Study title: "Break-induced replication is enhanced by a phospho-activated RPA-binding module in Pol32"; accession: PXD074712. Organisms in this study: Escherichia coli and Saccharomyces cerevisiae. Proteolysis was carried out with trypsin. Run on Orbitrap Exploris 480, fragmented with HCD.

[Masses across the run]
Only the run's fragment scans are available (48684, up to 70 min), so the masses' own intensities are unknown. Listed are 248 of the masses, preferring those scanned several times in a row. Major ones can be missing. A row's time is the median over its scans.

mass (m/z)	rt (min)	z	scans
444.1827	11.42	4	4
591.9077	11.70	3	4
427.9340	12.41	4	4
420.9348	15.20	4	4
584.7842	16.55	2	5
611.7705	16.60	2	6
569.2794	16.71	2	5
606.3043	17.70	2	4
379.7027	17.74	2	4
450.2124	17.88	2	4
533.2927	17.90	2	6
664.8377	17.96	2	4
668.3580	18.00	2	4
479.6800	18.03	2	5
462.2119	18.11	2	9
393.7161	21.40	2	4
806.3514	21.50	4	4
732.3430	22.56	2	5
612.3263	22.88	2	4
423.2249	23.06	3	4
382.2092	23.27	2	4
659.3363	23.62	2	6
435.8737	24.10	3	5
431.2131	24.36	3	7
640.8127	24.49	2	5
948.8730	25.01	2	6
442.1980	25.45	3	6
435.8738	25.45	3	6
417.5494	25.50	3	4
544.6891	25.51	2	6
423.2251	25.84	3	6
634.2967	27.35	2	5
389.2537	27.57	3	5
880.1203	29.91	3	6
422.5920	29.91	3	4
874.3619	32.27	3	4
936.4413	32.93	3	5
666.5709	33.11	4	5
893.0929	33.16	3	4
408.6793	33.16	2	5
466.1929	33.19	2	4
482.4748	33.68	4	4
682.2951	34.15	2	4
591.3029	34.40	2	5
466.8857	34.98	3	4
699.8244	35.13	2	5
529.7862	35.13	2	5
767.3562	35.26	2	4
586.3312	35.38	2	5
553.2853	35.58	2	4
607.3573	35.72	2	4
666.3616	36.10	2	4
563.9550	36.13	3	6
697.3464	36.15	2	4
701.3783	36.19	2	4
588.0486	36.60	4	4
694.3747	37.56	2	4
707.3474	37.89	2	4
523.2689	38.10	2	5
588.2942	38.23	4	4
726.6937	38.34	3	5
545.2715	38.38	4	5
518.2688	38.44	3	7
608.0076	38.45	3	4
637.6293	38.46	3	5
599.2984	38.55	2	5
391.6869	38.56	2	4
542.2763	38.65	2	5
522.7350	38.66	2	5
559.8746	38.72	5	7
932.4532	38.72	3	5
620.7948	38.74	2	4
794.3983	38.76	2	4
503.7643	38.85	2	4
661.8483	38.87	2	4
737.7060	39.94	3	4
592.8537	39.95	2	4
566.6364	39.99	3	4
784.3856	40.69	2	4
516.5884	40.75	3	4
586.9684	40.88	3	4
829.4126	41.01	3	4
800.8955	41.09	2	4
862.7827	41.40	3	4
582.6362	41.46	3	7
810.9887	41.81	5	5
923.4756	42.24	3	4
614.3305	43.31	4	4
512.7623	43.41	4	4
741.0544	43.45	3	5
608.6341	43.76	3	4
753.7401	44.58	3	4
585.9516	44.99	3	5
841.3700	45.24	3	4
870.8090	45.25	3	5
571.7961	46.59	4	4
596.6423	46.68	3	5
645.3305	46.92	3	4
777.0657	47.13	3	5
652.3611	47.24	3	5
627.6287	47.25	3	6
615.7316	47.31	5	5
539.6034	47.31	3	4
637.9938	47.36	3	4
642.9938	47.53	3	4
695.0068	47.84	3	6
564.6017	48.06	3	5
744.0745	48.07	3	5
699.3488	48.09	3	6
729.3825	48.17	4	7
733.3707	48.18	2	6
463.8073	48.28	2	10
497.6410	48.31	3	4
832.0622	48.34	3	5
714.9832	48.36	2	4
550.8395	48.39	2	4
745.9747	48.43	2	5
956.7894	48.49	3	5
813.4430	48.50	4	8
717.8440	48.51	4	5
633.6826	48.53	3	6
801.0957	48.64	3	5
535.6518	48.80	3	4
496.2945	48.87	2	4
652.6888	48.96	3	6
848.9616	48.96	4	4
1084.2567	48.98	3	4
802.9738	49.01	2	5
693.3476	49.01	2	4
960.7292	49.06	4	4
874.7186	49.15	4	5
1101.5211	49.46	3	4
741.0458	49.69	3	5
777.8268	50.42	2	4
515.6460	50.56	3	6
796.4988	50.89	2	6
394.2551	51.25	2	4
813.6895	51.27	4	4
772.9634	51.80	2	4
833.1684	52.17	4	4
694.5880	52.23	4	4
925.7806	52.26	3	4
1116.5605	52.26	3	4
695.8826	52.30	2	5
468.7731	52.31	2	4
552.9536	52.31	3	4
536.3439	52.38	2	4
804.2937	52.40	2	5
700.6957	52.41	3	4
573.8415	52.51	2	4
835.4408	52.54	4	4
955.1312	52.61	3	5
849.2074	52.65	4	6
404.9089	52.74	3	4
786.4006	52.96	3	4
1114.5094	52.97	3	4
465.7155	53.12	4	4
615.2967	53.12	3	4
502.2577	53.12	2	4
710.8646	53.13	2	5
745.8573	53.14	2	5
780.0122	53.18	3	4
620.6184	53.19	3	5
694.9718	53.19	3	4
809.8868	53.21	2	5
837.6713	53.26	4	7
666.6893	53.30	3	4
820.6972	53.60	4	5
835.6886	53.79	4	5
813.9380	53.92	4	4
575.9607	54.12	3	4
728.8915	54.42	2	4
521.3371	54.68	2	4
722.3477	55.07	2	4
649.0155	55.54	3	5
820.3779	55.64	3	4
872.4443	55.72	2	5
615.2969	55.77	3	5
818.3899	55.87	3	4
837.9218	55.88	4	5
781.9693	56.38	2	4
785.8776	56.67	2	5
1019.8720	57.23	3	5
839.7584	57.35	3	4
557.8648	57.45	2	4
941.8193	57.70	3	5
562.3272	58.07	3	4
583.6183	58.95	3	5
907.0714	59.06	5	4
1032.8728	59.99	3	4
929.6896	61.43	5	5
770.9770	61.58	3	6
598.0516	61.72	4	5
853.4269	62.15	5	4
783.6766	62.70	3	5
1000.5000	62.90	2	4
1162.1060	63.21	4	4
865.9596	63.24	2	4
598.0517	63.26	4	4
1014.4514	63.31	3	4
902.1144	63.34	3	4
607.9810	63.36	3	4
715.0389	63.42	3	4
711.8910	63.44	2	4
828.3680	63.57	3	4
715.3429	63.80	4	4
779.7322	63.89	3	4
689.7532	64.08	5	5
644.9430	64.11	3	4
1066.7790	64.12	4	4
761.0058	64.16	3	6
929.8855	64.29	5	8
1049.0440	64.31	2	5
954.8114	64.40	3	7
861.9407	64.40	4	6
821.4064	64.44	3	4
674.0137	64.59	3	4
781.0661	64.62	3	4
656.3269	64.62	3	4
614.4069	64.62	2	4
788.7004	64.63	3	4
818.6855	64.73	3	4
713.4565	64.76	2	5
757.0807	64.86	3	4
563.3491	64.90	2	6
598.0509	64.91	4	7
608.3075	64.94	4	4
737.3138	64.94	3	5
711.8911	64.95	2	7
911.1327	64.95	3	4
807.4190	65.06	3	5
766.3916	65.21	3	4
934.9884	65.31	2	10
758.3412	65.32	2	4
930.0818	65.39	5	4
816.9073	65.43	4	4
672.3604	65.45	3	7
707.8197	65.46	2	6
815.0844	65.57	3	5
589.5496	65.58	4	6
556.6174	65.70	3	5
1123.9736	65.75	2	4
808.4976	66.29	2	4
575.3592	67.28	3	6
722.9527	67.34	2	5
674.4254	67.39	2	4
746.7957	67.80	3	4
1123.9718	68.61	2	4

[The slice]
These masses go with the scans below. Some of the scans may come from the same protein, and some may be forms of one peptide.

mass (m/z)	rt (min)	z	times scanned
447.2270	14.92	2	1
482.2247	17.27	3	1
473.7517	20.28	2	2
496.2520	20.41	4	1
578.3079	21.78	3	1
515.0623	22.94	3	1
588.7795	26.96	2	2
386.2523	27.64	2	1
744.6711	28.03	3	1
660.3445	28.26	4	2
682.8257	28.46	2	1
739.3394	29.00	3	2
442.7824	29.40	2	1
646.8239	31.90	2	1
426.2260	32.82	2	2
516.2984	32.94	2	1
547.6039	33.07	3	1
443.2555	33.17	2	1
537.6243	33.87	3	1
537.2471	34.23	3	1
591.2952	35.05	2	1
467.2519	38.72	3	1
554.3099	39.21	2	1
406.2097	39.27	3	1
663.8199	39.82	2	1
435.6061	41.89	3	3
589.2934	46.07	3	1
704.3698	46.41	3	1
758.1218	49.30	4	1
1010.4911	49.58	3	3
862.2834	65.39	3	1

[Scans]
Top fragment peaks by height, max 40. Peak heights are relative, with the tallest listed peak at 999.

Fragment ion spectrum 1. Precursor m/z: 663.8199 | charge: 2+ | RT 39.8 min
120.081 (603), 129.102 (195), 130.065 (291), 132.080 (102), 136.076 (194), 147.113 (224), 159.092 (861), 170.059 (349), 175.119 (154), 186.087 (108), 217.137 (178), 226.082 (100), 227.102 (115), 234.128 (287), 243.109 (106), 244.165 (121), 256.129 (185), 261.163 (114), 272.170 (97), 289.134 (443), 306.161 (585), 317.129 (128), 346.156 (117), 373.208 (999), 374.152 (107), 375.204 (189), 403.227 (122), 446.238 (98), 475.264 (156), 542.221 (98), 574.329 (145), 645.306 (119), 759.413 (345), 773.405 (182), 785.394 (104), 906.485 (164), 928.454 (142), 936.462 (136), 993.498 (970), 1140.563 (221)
Fragment matches: y1 +K 147.113 | y3 +PE 373.208 | y7 773.405 | y8 +Y 936.462 | y9 +G 993.498 | y10 +F 1140.563 | y1-18 129.102 | a2 306.161 | internal PE 227.102 | imm. F 120.081 | imm. Y 136.076 | imm. W 159.092
Peptide matches:
#1 WFGYGETLPEK	0.99

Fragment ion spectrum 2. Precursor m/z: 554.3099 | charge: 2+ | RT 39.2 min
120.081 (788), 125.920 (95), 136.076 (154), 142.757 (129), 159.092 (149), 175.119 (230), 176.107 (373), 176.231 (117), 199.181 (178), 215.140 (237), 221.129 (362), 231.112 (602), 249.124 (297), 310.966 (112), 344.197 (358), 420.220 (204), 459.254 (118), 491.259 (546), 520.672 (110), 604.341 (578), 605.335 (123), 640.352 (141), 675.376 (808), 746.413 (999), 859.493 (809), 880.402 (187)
Fragment matches: y1 +R 175.119 | y4 +STG 420.220 | y5 +A 491.259 | y6 +L 604.341 | y7 +A 675.376 | y8 +A 746.413 | y9 +L 859.493 | b2 +FT 249.124 | b2-18 231.112 | b3-18 344.197 | a2 221.129 | internal TL 215.140 | imm. F 120.081
Peptide matches:
#1 FTLAALASTGR	0.99

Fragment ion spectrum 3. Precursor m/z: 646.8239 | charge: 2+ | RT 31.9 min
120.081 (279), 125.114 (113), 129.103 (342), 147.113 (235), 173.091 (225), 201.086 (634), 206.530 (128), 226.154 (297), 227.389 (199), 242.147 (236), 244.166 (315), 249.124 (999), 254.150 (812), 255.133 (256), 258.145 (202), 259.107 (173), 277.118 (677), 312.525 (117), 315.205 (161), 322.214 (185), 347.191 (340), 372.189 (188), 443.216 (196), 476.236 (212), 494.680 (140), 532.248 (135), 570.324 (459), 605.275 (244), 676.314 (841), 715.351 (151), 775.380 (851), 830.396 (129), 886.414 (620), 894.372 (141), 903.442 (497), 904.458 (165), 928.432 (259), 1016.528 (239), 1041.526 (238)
Fragment matches: y1 +K 147.113 | y3 +AE 347.191 | y4 +E 476.236 | y5 +E 605.275 | y6 +A 676.314 | y7 +V 775.380 | y8 +Q 903.442 | y9 +I 1016.528 | b2 +EF 277.118 | y1-18 129.103 | y2-18 258.145 | y8-17 886.414 | y8-18^2+ 443.216 | b2-18 259.107 | b3-18 372.189 | b8-18 928.432 | a2 249.124 | internal AE-28 173.091 | internal AE 201.086 | imm. F 120.081
Peptide matches:
#1 EFIQVAEEAEK	0.99

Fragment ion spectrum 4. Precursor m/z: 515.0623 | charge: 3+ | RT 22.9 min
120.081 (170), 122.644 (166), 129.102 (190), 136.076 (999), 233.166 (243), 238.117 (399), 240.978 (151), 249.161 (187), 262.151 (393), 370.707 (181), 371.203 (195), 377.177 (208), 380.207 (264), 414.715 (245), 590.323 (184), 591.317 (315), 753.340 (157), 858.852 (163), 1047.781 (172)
Fragment matches: nothing assigned
Peptide matches: unidentified

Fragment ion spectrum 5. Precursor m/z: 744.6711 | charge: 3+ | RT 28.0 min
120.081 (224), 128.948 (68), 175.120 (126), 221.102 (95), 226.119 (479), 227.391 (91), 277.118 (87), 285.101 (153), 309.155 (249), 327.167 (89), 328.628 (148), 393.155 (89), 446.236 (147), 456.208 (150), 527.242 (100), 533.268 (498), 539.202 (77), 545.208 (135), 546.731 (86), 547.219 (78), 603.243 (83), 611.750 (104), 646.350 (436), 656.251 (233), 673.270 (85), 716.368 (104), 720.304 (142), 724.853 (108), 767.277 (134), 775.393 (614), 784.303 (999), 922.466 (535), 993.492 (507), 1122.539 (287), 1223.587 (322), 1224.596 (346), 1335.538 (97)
Fragment matches: y1 +R 175.120 | y4 +AAE 446.236 | y5 +S 533.268 | y6 +L 646.350 | y7 +E 775.393 | y8 +F 922.466 | y9 +A 993.492 | y10 +E 1122.539 | y11 +T 1223.587 | y13^2+ +PQ 724.853 | b2 +M[Oxidation]H 285.101 | b5 +ENQ 656.251 | b5^2+ 328.628 | b6 +Q 784.303 | b2-64 221.102 | b6-17 767.277 | b9-18^2+ 546.731 | b9-17^2+ 547.219 | b10-17^2+ 611.750 | b12-18^2+ 720.304 | internal QP 226.119 | internal FE 277.118 | internal PQT-18 309.155 | internal PQT 327.167 | internal PQTE 456.208 | internal PQTEA 527.242 | imm. F 120.081 | y11 13C 1224.596
Peptide matches:
#1 M[Oxidation]HENQQPQTEAFELSAAER	0.98

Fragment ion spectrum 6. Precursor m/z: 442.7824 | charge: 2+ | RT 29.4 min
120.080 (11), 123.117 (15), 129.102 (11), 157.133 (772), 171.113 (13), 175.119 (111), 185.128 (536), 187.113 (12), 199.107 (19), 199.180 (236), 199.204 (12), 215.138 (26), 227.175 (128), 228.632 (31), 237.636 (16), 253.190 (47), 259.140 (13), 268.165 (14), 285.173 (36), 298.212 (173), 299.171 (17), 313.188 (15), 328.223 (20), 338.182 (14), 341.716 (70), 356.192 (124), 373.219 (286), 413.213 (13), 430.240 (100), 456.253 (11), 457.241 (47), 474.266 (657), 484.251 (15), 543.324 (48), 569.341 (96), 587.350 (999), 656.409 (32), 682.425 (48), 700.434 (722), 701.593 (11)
Fragment matches: y1 +R 175.119 | y3 +PT 373.219 | y4 +T 474.266 | y4^2+ 237.636 | y5 +L 587.350 | y6 +I 700.434 | b2 +AL 185.128 | b3 +I 298.212 | y2-17 259.140 | y3-17 356.192 | y4-18 456.253 | y4-17 457.241 | y4-18^2+ 228.632 | y5-18 569.341 | y5-18^2+ 285.173 | y6-18 682.425 | y6-18^2+ 341.716 | a2 157.133 | internal TP-28 171.113 | internal TP 199.107 | internal LI-28 199.180 | internal LT 215.138 | internal LI 227.175 | internal ILT 328.223
Peptide matches:
#1 ALILTPTR	0.99

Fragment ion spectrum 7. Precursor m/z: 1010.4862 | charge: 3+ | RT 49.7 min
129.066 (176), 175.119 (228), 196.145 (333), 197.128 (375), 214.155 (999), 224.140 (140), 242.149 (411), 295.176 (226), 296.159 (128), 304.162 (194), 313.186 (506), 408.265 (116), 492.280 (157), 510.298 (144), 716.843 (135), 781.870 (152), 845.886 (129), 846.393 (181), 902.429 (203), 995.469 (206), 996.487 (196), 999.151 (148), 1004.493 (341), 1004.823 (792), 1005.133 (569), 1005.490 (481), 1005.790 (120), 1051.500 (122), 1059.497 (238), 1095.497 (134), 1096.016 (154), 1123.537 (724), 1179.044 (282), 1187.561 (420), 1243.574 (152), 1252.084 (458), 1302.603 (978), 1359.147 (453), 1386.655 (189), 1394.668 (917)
Fragment matches: y1 +R 175.119 | y2 +E 304.162 | y11^2+ 716.843 | y13^2+ +EE 845.886 | y14^2+ +L 902.429 | y15^2+ +W 995.469 | y16^2+ +Q 1059.497 | y18^2+ +GA 1123.537 | y19^2+ +Q 1187.561 | y20^2+ +E 1252.084 | y21^2+ +T 1302.603 | y22^2+ +L 1359.147 | y23^2+ +A 1394.668 | b2 +QI 242.149 | b3 +A 313.186 | y19-17^2+ 1179.044 | y20-17^2+ 1243.574 | b2-18 224.140 | b3-18 295.176 | b3-17 296.159 | b4-18 408.265 | b5-17 510.298 | a2 214.155 | parent-18^3+ 1004.493 | parent-17^3+ 1004.823 | internal GA 129.066 | y13^2+ 13C 846.393
Peptide matches:
#1 QIALTEQGAQWLEENREQVEMIEER	0.90

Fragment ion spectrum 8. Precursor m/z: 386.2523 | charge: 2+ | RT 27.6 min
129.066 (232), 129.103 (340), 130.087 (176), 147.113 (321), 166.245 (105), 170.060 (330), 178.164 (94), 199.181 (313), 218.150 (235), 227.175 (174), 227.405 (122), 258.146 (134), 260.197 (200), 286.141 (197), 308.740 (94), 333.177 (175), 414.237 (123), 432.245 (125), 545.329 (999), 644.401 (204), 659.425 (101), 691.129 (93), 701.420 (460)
Fragment matches: y1 +K 147.113 | y2 +A 218.150 | y3 +D 333.177 | y4 +V 432.245 | y5 +I 545.329 | b2 +IL 227.175 | y1-18 129.103 | y1-17 130.087 | y4-18 414.237 | a2 199.181 | internal VDA 286.141
Peptide matches:
#1 ILIVDAK	0.99

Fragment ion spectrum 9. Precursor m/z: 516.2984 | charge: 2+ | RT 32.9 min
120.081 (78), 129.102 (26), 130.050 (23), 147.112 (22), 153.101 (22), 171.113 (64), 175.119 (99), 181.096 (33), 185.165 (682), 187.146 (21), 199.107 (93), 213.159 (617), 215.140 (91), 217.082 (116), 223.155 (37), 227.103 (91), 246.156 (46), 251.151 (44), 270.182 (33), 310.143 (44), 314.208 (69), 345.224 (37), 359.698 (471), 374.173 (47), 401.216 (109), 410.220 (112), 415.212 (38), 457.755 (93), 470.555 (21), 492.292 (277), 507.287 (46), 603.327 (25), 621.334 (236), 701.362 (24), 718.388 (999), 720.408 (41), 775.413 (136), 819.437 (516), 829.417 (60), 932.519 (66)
Fragment matches: y1 +R 175.119 | y2 +A 246.156 | y3 +V 345.224 | y4 +F 492.292 | y5 +E 621.334 | y6 +P 718.388 | y6^2+ 359.698 | y7 +T 819.437 | y7^2+ 410.220 | y8 +L 932.519 | b2 +VL 213.159 | b3 +T 314.208 | y5-18 603.327 | y6-17 701.362 | y7-18^2+ 401.216 | y8-18^2+ 457.755 | a2 185.165 | parent-18^2+ 507.287 | internal VA 171.113 | internal TP-18 181.096 | internal LT-28 187.146 | internal TP 199.107 | internal LT 215.140 | internal PE 227.103 | internal PEF 374.173 | imm. F 120.081
Peptide matches:
#1 VLTPEFVAR	0.99

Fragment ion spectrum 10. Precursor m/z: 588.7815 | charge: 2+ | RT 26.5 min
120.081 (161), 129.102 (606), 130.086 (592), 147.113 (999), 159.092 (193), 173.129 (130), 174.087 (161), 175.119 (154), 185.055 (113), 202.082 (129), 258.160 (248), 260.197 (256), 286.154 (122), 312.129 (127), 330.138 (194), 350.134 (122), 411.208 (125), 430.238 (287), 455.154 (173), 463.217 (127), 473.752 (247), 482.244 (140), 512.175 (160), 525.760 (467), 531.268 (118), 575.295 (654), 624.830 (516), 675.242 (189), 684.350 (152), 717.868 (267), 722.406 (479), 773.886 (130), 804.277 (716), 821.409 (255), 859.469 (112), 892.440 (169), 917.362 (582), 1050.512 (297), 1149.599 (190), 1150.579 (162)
Fragment matches: y1 +K 147.113 | y2 +I 260.197 | y6 722.406 | y7 +H 859.469 | y7^2+ 430.238 | y8^2+ +S 473.752 | y9^2+ +D 531.268 | b4 455.154 | b5 +G 512.175 | b6 +Y 675.242 | b7 +E 804.277 | b8 +L 917.362 | y1-18 129.102 | y1-17 130.086 | internal GYE 350.134 | internal GYEL 463.217
Peptide matches:
#1 DDSHGYELIK	0.99

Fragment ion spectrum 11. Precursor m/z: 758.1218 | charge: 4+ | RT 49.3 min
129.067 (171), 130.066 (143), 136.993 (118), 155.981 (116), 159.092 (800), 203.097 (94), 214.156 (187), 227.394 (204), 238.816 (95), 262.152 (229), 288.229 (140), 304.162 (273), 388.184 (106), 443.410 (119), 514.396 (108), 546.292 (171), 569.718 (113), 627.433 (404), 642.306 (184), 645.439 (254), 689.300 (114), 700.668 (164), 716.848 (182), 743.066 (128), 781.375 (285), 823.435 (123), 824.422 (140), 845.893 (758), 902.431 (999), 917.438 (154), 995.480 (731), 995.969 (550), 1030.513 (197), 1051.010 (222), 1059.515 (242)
Same neutral mass as scan 7, at another charge and at about the same time. The peaks in common include that scan's y2, y11^2+, y13^2+, y14^2+, y15^2+ and y16^2+.
Fragment matches: y2 +ER 304.162 | y4 +IE 546.292 | y11^2+ 716.848 | y12^2+ +E 781.375 | y13^2+ +E 845.893 | y14^2+ +L 902.431 | y15^2+ +W 995.480 | y16^2+ +Q 1059.515 | y16-17^2+ 1051.010 | b8-18 823.435 | b8-17 824.422 | a2 214.156 | internal GA 129.067 | imm. W 159.092
Peptide matches:
#1 QIALTEQGAQWLEENREQVEMIEER	0.90

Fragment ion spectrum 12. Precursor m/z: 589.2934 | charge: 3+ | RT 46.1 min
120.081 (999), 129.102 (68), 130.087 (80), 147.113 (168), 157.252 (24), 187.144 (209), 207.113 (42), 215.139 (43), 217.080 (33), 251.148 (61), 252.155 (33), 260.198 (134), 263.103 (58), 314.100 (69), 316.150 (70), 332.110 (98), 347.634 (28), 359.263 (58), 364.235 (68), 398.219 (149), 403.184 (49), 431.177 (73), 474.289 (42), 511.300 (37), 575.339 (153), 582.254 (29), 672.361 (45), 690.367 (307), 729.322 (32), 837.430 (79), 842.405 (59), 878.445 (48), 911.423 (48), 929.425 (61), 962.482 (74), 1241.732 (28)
Fragment matches: y1 +K 147.113 | y2 +L 260.198 | y3 +V 359.263 | y4 +D 474.289 | y5 +T 575.339 | y6 +D 690.367 | y7 +F 837.430 | b3 +IIH 364.235 | b4 +F 511.300 | b7 +TDD 842.405 | b8 +S 929.425 | y1-18 129.102 | y1-17 130.087 | y6-18 672.361 | b8-18 911.423 | internal TD 217.080 | internal IH 251.148 | internal FD 263.103 | internal TDD-18 314.100 | internal TDV 316.150 | internal TDD 332.110 | internal IHF 398.219 | internal DTDV 431.177 | imm. F 120.081
Peptide matches:
#1 IIHFTDDSFDTDVLK	0.75

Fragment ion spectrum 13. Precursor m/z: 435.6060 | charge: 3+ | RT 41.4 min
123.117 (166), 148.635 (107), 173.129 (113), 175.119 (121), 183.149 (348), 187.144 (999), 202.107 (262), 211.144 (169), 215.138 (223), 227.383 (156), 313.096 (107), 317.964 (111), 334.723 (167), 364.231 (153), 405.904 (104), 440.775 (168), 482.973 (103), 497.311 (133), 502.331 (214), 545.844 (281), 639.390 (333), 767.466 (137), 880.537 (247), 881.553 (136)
Fragment matches: y1 +R 175.119 | y4 +LIT 502.331 | y5 +H 639.390 | y6 +Q 767.466 | y7 +L 880.537 | y7^2+ 440.775 | y8^2+ +L 497.311 | y9^2+ +P 545.844 | y9^3+ 364.231 | b2 +TL 215.138 | a2 187.144 | internal LP-28 183.149 | internal LP 211.144
Peptide matches:
#1 TLPLLQHLITR	0.99

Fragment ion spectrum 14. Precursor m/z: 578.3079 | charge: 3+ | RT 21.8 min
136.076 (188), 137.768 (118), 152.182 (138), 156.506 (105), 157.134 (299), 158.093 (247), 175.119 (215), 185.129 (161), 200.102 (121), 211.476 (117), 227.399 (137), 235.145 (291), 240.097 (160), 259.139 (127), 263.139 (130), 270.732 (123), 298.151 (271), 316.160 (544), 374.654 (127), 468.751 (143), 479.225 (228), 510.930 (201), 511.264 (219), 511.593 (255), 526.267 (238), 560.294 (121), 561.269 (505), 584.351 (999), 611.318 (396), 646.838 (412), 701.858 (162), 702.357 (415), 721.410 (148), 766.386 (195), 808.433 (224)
Fragment matches: y1 +R 175.119 | y5 584.351 | y6 +H 721.410 | y8^2+ +QS 468.751 | y9^2+ +D 526.267 | y11^2+ +GI 611.318 | y12^2+ +A 646.838 | b2 +LA 185.129 | y1-17 158.093 | y13-18^2+ 701.858 | y13-17^2+ 702.357 | y14-17^2+ 766.386 | a2 157.134 | internal AQ 200.102
Peptide matches:
#1 LAQQAGIDQSHPALQR	0.99

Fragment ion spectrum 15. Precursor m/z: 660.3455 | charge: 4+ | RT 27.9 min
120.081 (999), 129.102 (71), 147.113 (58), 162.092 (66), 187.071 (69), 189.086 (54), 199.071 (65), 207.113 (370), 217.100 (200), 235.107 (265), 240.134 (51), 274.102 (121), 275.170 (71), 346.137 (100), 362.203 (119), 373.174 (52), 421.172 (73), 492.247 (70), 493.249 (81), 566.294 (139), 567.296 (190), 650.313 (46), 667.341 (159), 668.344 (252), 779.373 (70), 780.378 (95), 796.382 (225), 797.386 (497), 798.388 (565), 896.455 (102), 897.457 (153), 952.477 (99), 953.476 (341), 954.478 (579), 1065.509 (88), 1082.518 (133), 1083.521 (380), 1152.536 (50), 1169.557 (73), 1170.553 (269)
Fragment matches: nothing assigned
Peptide matches: not identified

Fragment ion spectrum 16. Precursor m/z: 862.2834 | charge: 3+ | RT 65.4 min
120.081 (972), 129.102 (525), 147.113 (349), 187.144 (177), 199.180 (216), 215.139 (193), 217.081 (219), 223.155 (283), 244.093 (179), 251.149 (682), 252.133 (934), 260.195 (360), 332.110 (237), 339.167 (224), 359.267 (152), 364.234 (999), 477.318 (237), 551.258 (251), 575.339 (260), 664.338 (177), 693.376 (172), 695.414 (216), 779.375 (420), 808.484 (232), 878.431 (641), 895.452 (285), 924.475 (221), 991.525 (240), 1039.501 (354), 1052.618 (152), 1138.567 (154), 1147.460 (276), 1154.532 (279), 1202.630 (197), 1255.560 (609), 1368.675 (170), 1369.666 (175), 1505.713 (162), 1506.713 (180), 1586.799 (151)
Fragment matches: nothing assigned
Peptide matches: unknown

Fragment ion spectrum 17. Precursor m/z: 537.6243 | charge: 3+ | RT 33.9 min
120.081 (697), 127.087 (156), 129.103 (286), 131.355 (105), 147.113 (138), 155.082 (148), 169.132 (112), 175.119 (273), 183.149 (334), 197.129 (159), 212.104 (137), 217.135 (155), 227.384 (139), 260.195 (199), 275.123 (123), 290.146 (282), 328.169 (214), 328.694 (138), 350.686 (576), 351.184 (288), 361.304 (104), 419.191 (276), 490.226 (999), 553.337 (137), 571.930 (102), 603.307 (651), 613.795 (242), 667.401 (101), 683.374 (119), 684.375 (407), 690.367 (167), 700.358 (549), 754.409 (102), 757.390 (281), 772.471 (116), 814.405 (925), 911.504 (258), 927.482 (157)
Fragment matches: y1 +R 175.119 | y2 +D 290.146 | y3 +E 419.191 | y4 +A 490.226 | y5 +L 603.307 | y6 +P 700.358 | y6^2+ 350.686 | y7 +G 757.390 | y8 +G 814.405 | y9 +L 927.482 | b5 553.337 | b6 +M 684.375 | b9 +LGG 911.504 | y13-17^2+ 683.374 | internal GP-28 127.087 | internal GP 155.082 | internal PV 197.129 | internal GGP 212.104 | internal PVM 328.169
Peptide matches:
#1 LDKPVMLGGPLAEDR	0.99

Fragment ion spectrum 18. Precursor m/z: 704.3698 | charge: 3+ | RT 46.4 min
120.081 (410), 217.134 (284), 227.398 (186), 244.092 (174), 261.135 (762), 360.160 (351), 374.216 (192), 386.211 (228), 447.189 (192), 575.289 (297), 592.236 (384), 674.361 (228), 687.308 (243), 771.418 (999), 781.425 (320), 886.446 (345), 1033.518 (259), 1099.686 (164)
Fragment matches: y4 575.289 | y5 +V 674.361 | y6 +P 771.418 | y6^2+ 386.211 | y7 +D 886.446 | y8 +F 1033.518 | b8 781.425 | internal PFD 360.160 | internal SPFD 447.189 | imm. F 120.081
Peptide matches:
#1 LTATHSAVLSPFDPVVWDR	0.90

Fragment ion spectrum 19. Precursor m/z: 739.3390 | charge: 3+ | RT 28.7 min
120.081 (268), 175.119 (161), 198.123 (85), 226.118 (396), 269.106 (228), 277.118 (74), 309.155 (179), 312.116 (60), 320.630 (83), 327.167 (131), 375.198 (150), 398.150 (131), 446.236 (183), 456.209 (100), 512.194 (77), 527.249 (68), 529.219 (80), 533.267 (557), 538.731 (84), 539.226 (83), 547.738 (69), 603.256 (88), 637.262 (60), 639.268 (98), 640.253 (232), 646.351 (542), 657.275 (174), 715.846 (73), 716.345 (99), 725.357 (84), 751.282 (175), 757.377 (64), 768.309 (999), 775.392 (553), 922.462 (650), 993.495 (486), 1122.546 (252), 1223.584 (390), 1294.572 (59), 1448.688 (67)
Relative to scan 5, the neutral mass is about 16.00 Da lighter. The peaks in common include that scan's y4, y5, y6, y7, y8, y9, y10 and y11. Moved by the same mass, divided by the ion's charge: that scan's b2 to 269.106, b5 to 640.253, b5^2+ to 320.630, b6 to 768.309.
Fragment matches: y1 +R 175.119 | y3 +AE 375.198 | y4 +A 446.236 | y5 +S 533.267 | y6 +L 646.351 | y7 +E 775.392 | y8 +F 922.462 | y9 +A 993.495 | y10 +E 1122.546 | y11 +T 1223.584 | y13 +PQ 1448.688 | b2 +MH 269.106 | b3 +E 398.150 | b4 +N 512.194 | b5 +Q 640.253 | b5^2+ 320.630 | b6 +Q 768.309 | b9^2+ +PQT 547.738 | y7-18 757.377 | y13-18^2+ 715.846 | y13-17^2+ 716.345 | b5-17^2+ 312.116 | b6-17 751.282 | b9-18^2+ 538.731 | b9-17^2+ 539.226 | b10-18^2+ 603.256 | b11-17^2+ 639.268 | internal QP-28 198.123 | internal QP 226.118 | internal FE 277.118 | internal PQT-18 309.155 | internal PQT 327.167 | internal PQTE 456.209 | internal PQTEA 527.249 | imm. F 120.081
Peptide matches:
#1 MHENQQPQTEAFELSAAER	0.99

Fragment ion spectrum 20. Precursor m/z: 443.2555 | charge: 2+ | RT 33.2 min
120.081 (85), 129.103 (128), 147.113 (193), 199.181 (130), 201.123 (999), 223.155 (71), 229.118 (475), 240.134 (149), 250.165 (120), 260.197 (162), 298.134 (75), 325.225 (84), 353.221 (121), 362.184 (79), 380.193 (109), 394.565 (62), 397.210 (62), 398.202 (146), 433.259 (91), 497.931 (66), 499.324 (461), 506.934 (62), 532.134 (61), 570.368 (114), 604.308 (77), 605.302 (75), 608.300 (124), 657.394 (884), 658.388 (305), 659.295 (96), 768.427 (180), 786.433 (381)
Fragment matches: y1 +K 147.113 | y2 +L 260.197 | y5 +PAA 499.324 | y5^2+ 250.165 | y7 +SA 657.394 | y8 +E 786.433 | b2 +VE 229.118 | y1-18 129.103 | y8-18 768.427 | b7-18 608.300 | a2 201.123 | internal APA 240.134 | internal PAAL 353.221
Peptide matches:
#1 VESAPAALK	0.99

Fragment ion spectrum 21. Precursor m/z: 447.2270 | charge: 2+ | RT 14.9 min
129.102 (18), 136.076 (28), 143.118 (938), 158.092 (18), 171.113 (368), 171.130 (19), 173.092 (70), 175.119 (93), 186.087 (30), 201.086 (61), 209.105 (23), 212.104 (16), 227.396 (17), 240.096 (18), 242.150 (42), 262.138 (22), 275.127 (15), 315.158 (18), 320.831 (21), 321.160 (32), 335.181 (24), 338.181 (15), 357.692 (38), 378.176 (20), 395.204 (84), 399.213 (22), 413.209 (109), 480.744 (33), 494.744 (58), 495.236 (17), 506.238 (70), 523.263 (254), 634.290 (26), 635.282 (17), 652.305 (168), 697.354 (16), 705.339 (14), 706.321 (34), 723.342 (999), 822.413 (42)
Fragment matches: y1 +R 175.119 | y2 +Y 338.181 | y3 +G 395.204 | y4 +Q 523.263 | y4^2+ 262.138 | y5 +E 652.305 | y6 +A 723.342 | y7 +V 822.413 | b2 +AV 171.113 | b3 +A 242.150 | y1-17 158.092 | y3-17 378.176 | y4-17 506.238 | y5-18 634.290 | y5-17 635.282 | y6-17 706.321 | a2 143.118 | internal AE-28 173.092 | internal QG 186.087 | internal AE 201.086 | imm. Y 136.076
Peptide matches:
#1 AVAEQGYR	0.99

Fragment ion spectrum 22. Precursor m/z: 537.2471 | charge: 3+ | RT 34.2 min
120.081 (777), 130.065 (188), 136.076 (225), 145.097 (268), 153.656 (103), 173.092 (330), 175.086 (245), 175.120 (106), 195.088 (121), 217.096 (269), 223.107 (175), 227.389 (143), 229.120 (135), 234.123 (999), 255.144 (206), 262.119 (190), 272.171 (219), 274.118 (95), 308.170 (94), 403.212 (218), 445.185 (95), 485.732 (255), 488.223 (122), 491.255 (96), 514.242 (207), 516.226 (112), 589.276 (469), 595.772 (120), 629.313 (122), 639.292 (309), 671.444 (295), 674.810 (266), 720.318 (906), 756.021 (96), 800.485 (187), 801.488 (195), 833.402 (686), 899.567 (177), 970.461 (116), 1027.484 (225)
Fragment matches: y1 +R 175.120 | y2 +P 272.171 | y3 +M 403.212 | y5 +GE 589.276 | y6 +M 720.318 | y7 +L 833.402 | y8 +H 970.461 | y8^2+ 485.732 | y9 +G 1027.484 | y9^2+ 514.242 | y10^2+ +Y 595.772 | y11^2+ +S 639.292 | y12^2+ +A 674.810 | b2 +NF 262.119 | y2-17 255.144 | a2 234.123 | internal GH 195.088 | internal GHL 308.170 | internal SYGH 445.185 | imm. F 120.081 | imm. Y 136.076
Peptide matches:
#1 NFASYGHLMGEMPR	0.99

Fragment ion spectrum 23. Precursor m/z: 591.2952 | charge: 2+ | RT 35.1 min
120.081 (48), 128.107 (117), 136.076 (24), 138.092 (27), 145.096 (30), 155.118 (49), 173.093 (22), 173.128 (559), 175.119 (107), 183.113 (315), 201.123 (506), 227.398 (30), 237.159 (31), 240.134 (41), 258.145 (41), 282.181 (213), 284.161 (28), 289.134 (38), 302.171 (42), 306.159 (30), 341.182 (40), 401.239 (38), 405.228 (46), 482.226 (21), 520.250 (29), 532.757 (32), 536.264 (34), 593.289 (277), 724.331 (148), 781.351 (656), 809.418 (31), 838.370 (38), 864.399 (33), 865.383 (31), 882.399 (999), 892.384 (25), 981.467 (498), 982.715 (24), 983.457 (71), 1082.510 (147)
Fragment matches: y1 +R 175.119 | y2 +M 306.159 | y3 +V 405.228 | y4 +M 536.264 | y5 +G 593.289 | y6 +M 724.331 | y7 +G 781.351 | y8 +T 882.399 | y9 +V 981.467 | y10 +T 1082.510 | b2 +VT 201.123 | b4 +VT 401.239 | y2-17 289.134 | y10-18^2+ 532.757 | b2-18 183.113 | b3-18 282.181 | a2 173.128 | internal VTG-18 240.134 | internal VTG 258.145 | internal TVT-18 284.161 | internal TVT 302.171
Peptide matches:
#1 VTVTGMGMVMR	0.99

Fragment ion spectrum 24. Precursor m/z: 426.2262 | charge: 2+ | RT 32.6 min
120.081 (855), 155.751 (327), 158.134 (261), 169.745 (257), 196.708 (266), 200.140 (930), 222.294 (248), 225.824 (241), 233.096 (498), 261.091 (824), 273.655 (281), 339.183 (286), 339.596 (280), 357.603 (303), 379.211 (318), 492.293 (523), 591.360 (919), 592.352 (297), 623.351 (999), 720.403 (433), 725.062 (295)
Fragment matches: y3 +FGR 379.211 | y4 +I 492.293 | y5 +V 591.360 | y6 +E 720.403 | b2 +ME 261.091 | a2 233.096 | imm. F 120.081
Peptide matches:
#1 MEVIFGR	0.99

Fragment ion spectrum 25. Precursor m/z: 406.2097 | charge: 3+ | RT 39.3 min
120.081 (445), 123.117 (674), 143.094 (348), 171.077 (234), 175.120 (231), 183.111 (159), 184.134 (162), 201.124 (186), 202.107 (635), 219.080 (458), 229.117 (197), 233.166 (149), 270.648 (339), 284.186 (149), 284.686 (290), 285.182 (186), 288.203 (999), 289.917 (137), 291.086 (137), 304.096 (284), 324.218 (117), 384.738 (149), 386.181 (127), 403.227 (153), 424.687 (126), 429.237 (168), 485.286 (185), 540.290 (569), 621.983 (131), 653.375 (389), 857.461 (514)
Fragment matches: y1 +R 175.120 | y2 +I 288.203 | y3 +D 403.227 | y4 +H 540.290 | y4^2+ 270.648 | y5 +I 653.375 | y7 +GF 857.461 | y7^2+ 429.237 | b2 +LD 229.117 | a2 201.124 | internal DMG 304.096 | imm. F 120.081
Peptide matches:
#1 LDMGFIHDIR	0.99

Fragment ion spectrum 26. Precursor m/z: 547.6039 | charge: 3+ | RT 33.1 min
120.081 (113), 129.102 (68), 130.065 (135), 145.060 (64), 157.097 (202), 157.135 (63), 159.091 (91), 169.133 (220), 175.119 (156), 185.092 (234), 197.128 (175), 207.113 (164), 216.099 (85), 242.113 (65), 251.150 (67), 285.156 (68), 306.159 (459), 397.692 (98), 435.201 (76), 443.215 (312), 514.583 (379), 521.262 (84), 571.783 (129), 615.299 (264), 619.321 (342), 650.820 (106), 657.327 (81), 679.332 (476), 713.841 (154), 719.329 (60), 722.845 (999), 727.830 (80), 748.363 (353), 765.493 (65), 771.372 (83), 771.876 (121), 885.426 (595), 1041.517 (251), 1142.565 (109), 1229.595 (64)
Fragment matches: y1 +R 175.119 | y2 +M 306.159 | y3 +E 435.201 | y5 +AL 619.321 | y6 +E 748.363 | y7 +H 885.426 | y7^2+ 443.215 | y9 +GV 1041.517 | y9^2+ 521.262 | y10 +T 1142.565 | y10^2+ 571.783 | y11 +S 1229.595 | y11^2+ 615.299 | y12^2+ +A 650.820 | y13^2+ +G 679.332 | y14^2+ +S 722.845 | y15^2+ +P 771.372 | y15^3+ 514.583 | b2 +VP 197.128 | b8 657.327 | y14-18^2+ 713.841 | a2 169.133 | internal GV-28 129.102 | internal SG 145.060 | internal GV 157.097 | internal PS 185.092 | internal SGA 216.099 | internal PSG 242.113 | y15^2+ 13C 771.876
Peptide matches:
#1 VPSGASTGVHEALEMR	0.90

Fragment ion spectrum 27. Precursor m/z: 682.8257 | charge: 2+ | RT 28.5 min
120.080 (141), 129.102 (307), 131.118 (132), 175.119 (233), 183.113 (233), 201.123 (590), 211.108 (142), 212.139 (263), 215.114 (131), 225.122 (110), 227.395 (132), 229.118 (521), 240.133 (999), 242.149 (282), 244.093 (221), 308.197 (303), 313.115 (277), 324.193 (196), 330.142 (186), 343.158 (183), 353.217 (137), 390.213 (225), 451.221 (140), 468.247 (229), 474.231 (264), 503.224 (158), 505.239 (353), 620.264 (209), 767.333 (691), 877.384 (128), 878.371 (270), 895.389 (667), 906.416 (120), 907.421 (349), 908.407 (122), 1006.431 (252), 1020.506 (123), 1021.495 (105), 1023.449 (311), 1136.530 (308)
Fragment matches: y1 +R 175.119 | y3 +QS 390.213 | y4 +D 505.239 | y5 +D 620.264 | y6 +F 767.333 | y7 +Q 895.389 | y8 +Q 1023.449 | y9 +L 1136.530 | b2 +EV 229.118 | y7-18 877.384 | y7-17 878.371 | y8-17 1006.431 | y8-18^2+ 503.224 | b2-18 211.108 | b3-18 324.193 | a2 201.123 | internal LQ 242.149 | internal DQ 244.093 | imm. F 120.080
Peptide matches:
#1 EVLQQFDDQSR	0.99

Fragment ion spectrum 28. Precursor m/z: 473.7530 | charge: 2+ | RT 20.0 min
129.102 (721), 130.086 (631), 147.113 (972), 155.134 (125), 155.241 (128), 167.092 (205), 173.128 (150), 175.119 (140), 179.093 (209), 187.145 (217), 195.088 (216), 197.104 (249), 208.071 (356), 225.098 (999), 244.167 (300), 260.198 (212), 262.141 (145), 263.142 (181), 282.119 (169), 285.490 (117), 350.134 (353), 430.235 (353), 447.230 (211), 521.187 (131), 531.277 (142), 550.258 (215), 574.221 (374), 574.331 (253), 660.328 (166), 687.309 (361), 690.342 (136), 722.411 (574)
Compared with scan 10, this peptide measures about 230.06 Da lighter. The peaks in common include scan 10's y1, y2, y6 and y7^2+. Shifted by that mass: that scan's b4 to 225.098 (b2 here), b5 to 282.119 (b3 here), b7 to 574.221 (b5 here), b8 to 687.309 (b6 here).
Fragment matches: y1 +K 147.113 | y2 +I 260.198 | y6 722.411 | y7^2+ +H 430.235 | b2 +SH 225.098 | b3 +G 282.119 | b5 +YE 574.221 | b6 +L 687.309 | y1-18 129.102 | y1-17 130.086 | a2 197.104 | internal HG-28 167.092 | internal HG 195.088 | internal GYE 350.134
Peptide matches:
#1 SHGYELIK	0.99

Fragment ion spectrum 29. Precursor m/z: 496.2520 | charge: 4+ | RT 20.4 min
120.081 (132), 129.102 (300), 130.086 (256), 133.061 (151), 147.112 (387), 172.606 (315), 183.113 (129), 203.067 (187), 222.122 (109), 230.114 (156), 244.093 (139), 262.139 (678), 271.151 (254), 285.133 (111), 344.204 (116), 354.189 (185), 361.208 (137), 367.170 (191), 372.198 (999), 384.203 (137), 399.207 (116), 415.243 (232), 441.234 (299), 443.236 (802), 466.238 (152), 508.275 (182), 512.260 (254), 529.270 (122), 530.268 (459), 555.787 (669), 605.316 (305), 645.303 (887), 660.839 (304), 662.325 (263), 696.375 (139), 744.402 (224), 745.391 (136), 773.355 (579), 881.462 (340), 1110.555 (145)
Fragment matches: y1 +K 147.112 | y2 +D 262.139 | y3 +V 361.208 | y4 +F 508.275 | y6 +VH 744.402 | y7 +H 881.462 | y7^2+ 441.234 | y9^2+ +TQ 555.787 | y10^2+ +V 605.316 | b2 +RN 271.151 | b3 +T 372.198 | b4 +A 443.236 | b4^2+ 222.122 | b5 +S 530.268 | b7 +DQ 773.355 | y1-18 129.102 | y1-17 130.086 | y11-17^2+ 660.839 | b3-18 354.189 | b5-18 512.260 | a3 344.204 | a4 415.243 | internal SD 203.067 | internal TQ 230.114 | internal DQ 244.093 | internal HF 285.133 | internal TQH 367.170 | internal VHF 384.203 | internal VTQH 466.238 | imm. F 120.081
Peptide matches:
#1 RNTASDQVTQHVHFVDK	0.99

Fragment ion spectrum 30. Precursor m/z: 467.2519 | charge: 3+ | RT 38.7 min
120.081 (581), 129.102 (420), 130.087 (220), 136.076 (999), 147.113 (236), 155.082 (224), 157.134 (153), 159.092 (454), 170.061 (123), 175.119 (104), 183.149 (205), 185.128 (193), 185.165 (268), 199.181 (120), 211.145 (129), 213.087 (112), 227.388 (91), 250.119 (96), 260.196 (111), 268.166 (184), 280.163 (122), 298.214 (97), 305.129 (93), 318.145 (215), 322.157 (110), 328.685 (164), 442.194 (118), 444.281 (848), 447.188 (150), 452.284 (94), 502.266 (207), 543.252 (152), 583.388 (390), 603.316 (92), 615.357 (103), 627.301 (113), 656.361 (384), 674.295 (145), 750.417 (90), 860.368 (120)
Fragment matches: y1 +K 147.113 | y2 +I 260.196 | y4 +PS 444.281 | y5^2+ +D 280.163 | y6 +P 656.361 | y6^2+ 328.685 | b2 +IA 185.128 | b3 +I 298.214 | b5 +PG 452.284 | b6 +Y 615.357 | y1-18 129.102 | y1-17 130.087 | y10-17^2+ 543.252 | a2 157.134 | internal PG 155.082 | internal IP-28 183.149 | internal IP 211.145 | internal PD 213.087 | internal IPG 268.166 | internal PGY 318.145 | internal PGYE 447.188 | imm. Y 136.076
Peptide matches:
#1 IAIPGYEPDPSIK	0.99

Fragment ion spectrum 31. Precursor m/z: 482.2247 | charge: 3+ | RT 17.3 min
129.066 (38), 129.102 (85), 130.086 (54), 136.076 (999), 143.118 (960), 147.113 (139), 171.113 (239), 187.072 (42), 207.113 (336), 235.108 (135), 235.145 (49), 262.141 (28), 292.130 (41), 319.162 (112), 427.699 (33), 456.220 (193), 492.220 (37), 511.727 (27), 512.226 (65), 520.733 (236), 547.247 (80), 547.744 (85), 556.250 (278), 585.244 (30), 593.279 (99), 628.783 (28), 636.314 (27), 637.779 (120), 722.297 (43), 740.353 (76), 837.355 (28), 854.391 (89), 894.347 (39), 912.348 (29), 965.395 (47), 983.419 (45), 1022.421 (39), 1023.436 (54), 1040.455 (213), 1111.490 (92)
Fragment matches: y1 +K 147.113 | y2 +D 262.141 | y3 +G 319.162 | y4 +H 456.220 | y5 +H 593.279 | y6 +F 740.353 | y7 +N 854.391 | y7^2+ 427.699 | y8^2+ +E 492.220 | y9 +G 1040.455 | y9^2+ 520.733 | y10 +A 1111.490 | y10^2+ 556.250 | y11^2+ +Y 637.779 | b2 +AV 171.113 | y1-18 129.102 | y1-17 130.086 | y9-17 1023.436 | y9-18^2+ 511.727 | y10-18^2+ 547.247 | y11-18^2+ 628.783 | a2 143.118 | internal AG 129.066 | internal GE 187.072 | internal YA-28 207.113 | internal YA 235.108 | internal YAG 292.130 | imm. Y 136.076 | y10-18^2+ 13C 547.744
Peptide matches:
#1 AVYAGENFHHGDK	0.99

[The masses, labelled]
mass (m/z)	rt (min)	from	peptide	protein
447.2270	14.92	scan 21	AVAEQGYR	rhlE
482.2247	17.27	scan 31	AVYAGENFHHGDK	ENO2
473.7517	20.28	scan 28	SHGYELIK	yqjI
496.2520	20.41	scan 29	RNTASDQVTQHVHFVDK	rhlE
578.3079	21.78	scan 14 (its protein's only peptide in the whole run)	LAQQAGIDQSHPALQR	ycjF (rests on one peptide)
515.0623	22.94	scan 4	unlabelled	-
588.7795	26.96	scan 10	DDSHGYELIK	yqjI
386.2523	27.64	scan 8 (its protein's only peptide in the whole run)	ILIVDAK	mcrC (rests on one peptide)
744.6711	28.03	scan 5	M[Oxidation]HENQQPQTEAFELSAAER	nuoE
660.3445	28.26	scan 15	unlabelled	-
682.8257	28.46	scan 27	EVLQQFDDQSR	nhaB
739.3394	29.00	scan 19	MHENQQPQTEAFELSAAER	nuoE
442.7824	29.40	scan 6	ALILTPTR	rhlE
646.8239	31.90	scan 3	EFIQVAEEAEK	serC
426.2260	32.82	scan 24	MEVIFGR	phoQ
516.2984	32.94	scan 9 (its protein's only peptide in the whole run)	VLTPEFVAR	purU (rests on one peptide)
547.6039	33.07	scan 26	VPSGASTGVHEALEMR	ENO2 (or a close relative)
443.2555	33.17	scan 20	VESAPAALK	rplL
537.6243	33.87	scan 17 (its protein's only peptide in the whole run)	LDKPVMLGGPLAEDR	yqgE (rests on one peptide)
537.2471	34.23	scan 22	NFASYGHLMGEMPR	selD
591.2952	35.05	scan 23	VTVTGMGMVMR	lpxD
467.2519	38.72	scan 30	IAIPGYEPDPSIK	rhlE
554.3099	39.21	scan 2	FTLAALASTGR	valS
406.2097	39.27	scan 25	LDMGFIHDIR	rhlE
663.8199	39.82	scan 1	WFGYGETLPEK	nhaB
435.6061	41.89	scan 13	TLPLLQHLITR	rhlE
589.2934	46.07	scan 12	IIHFTDDSFDTDVLK (uncertain)	-
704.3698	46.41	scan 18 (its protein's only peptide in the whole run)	LTATHSAVLSPFDPVVWDR	ycaQ (rests on one peptide)
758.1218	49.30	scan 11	QIALTEQGAQWLEENREQVEMIEER	yqjI
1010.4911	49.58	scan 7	QIALTEQGAQWLEENREQVEMIEER	yqjI
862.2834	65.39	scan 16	unlabelled	-

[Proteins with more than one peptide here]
- Scans 1 and 27: 2 peptides of Na(+)/H(+) antiporter NhaB (nhaB, P0AFA8). These scans cover residues 265-275 and 278-288 of its 513 residues.
- Scans 6, 13, 21, 25, 29 and 30: 6 peptides of ATP-dependent RNA helicase RhlE (rhlE, P25888). These scans cover residues 15-22, 56-66, 78-85, 162-171, 213-229 and 371-383 of its 454 residues.
- Scans 7, 10, 11 and 28: 3 peptides of Transcriptional regulator YqjI (yqjI, P64588). These scans cover residues 74-83 and 124-148 of its 207 residues.
- Scans 26 and 31: 2 peptides of Enolase 2 (ENO2, P00925, Saccharomyces cerevisiae). These scans cover residues 35-50 and 424-436 of its 437 residues. 1 of the peptides could also come from a close relative.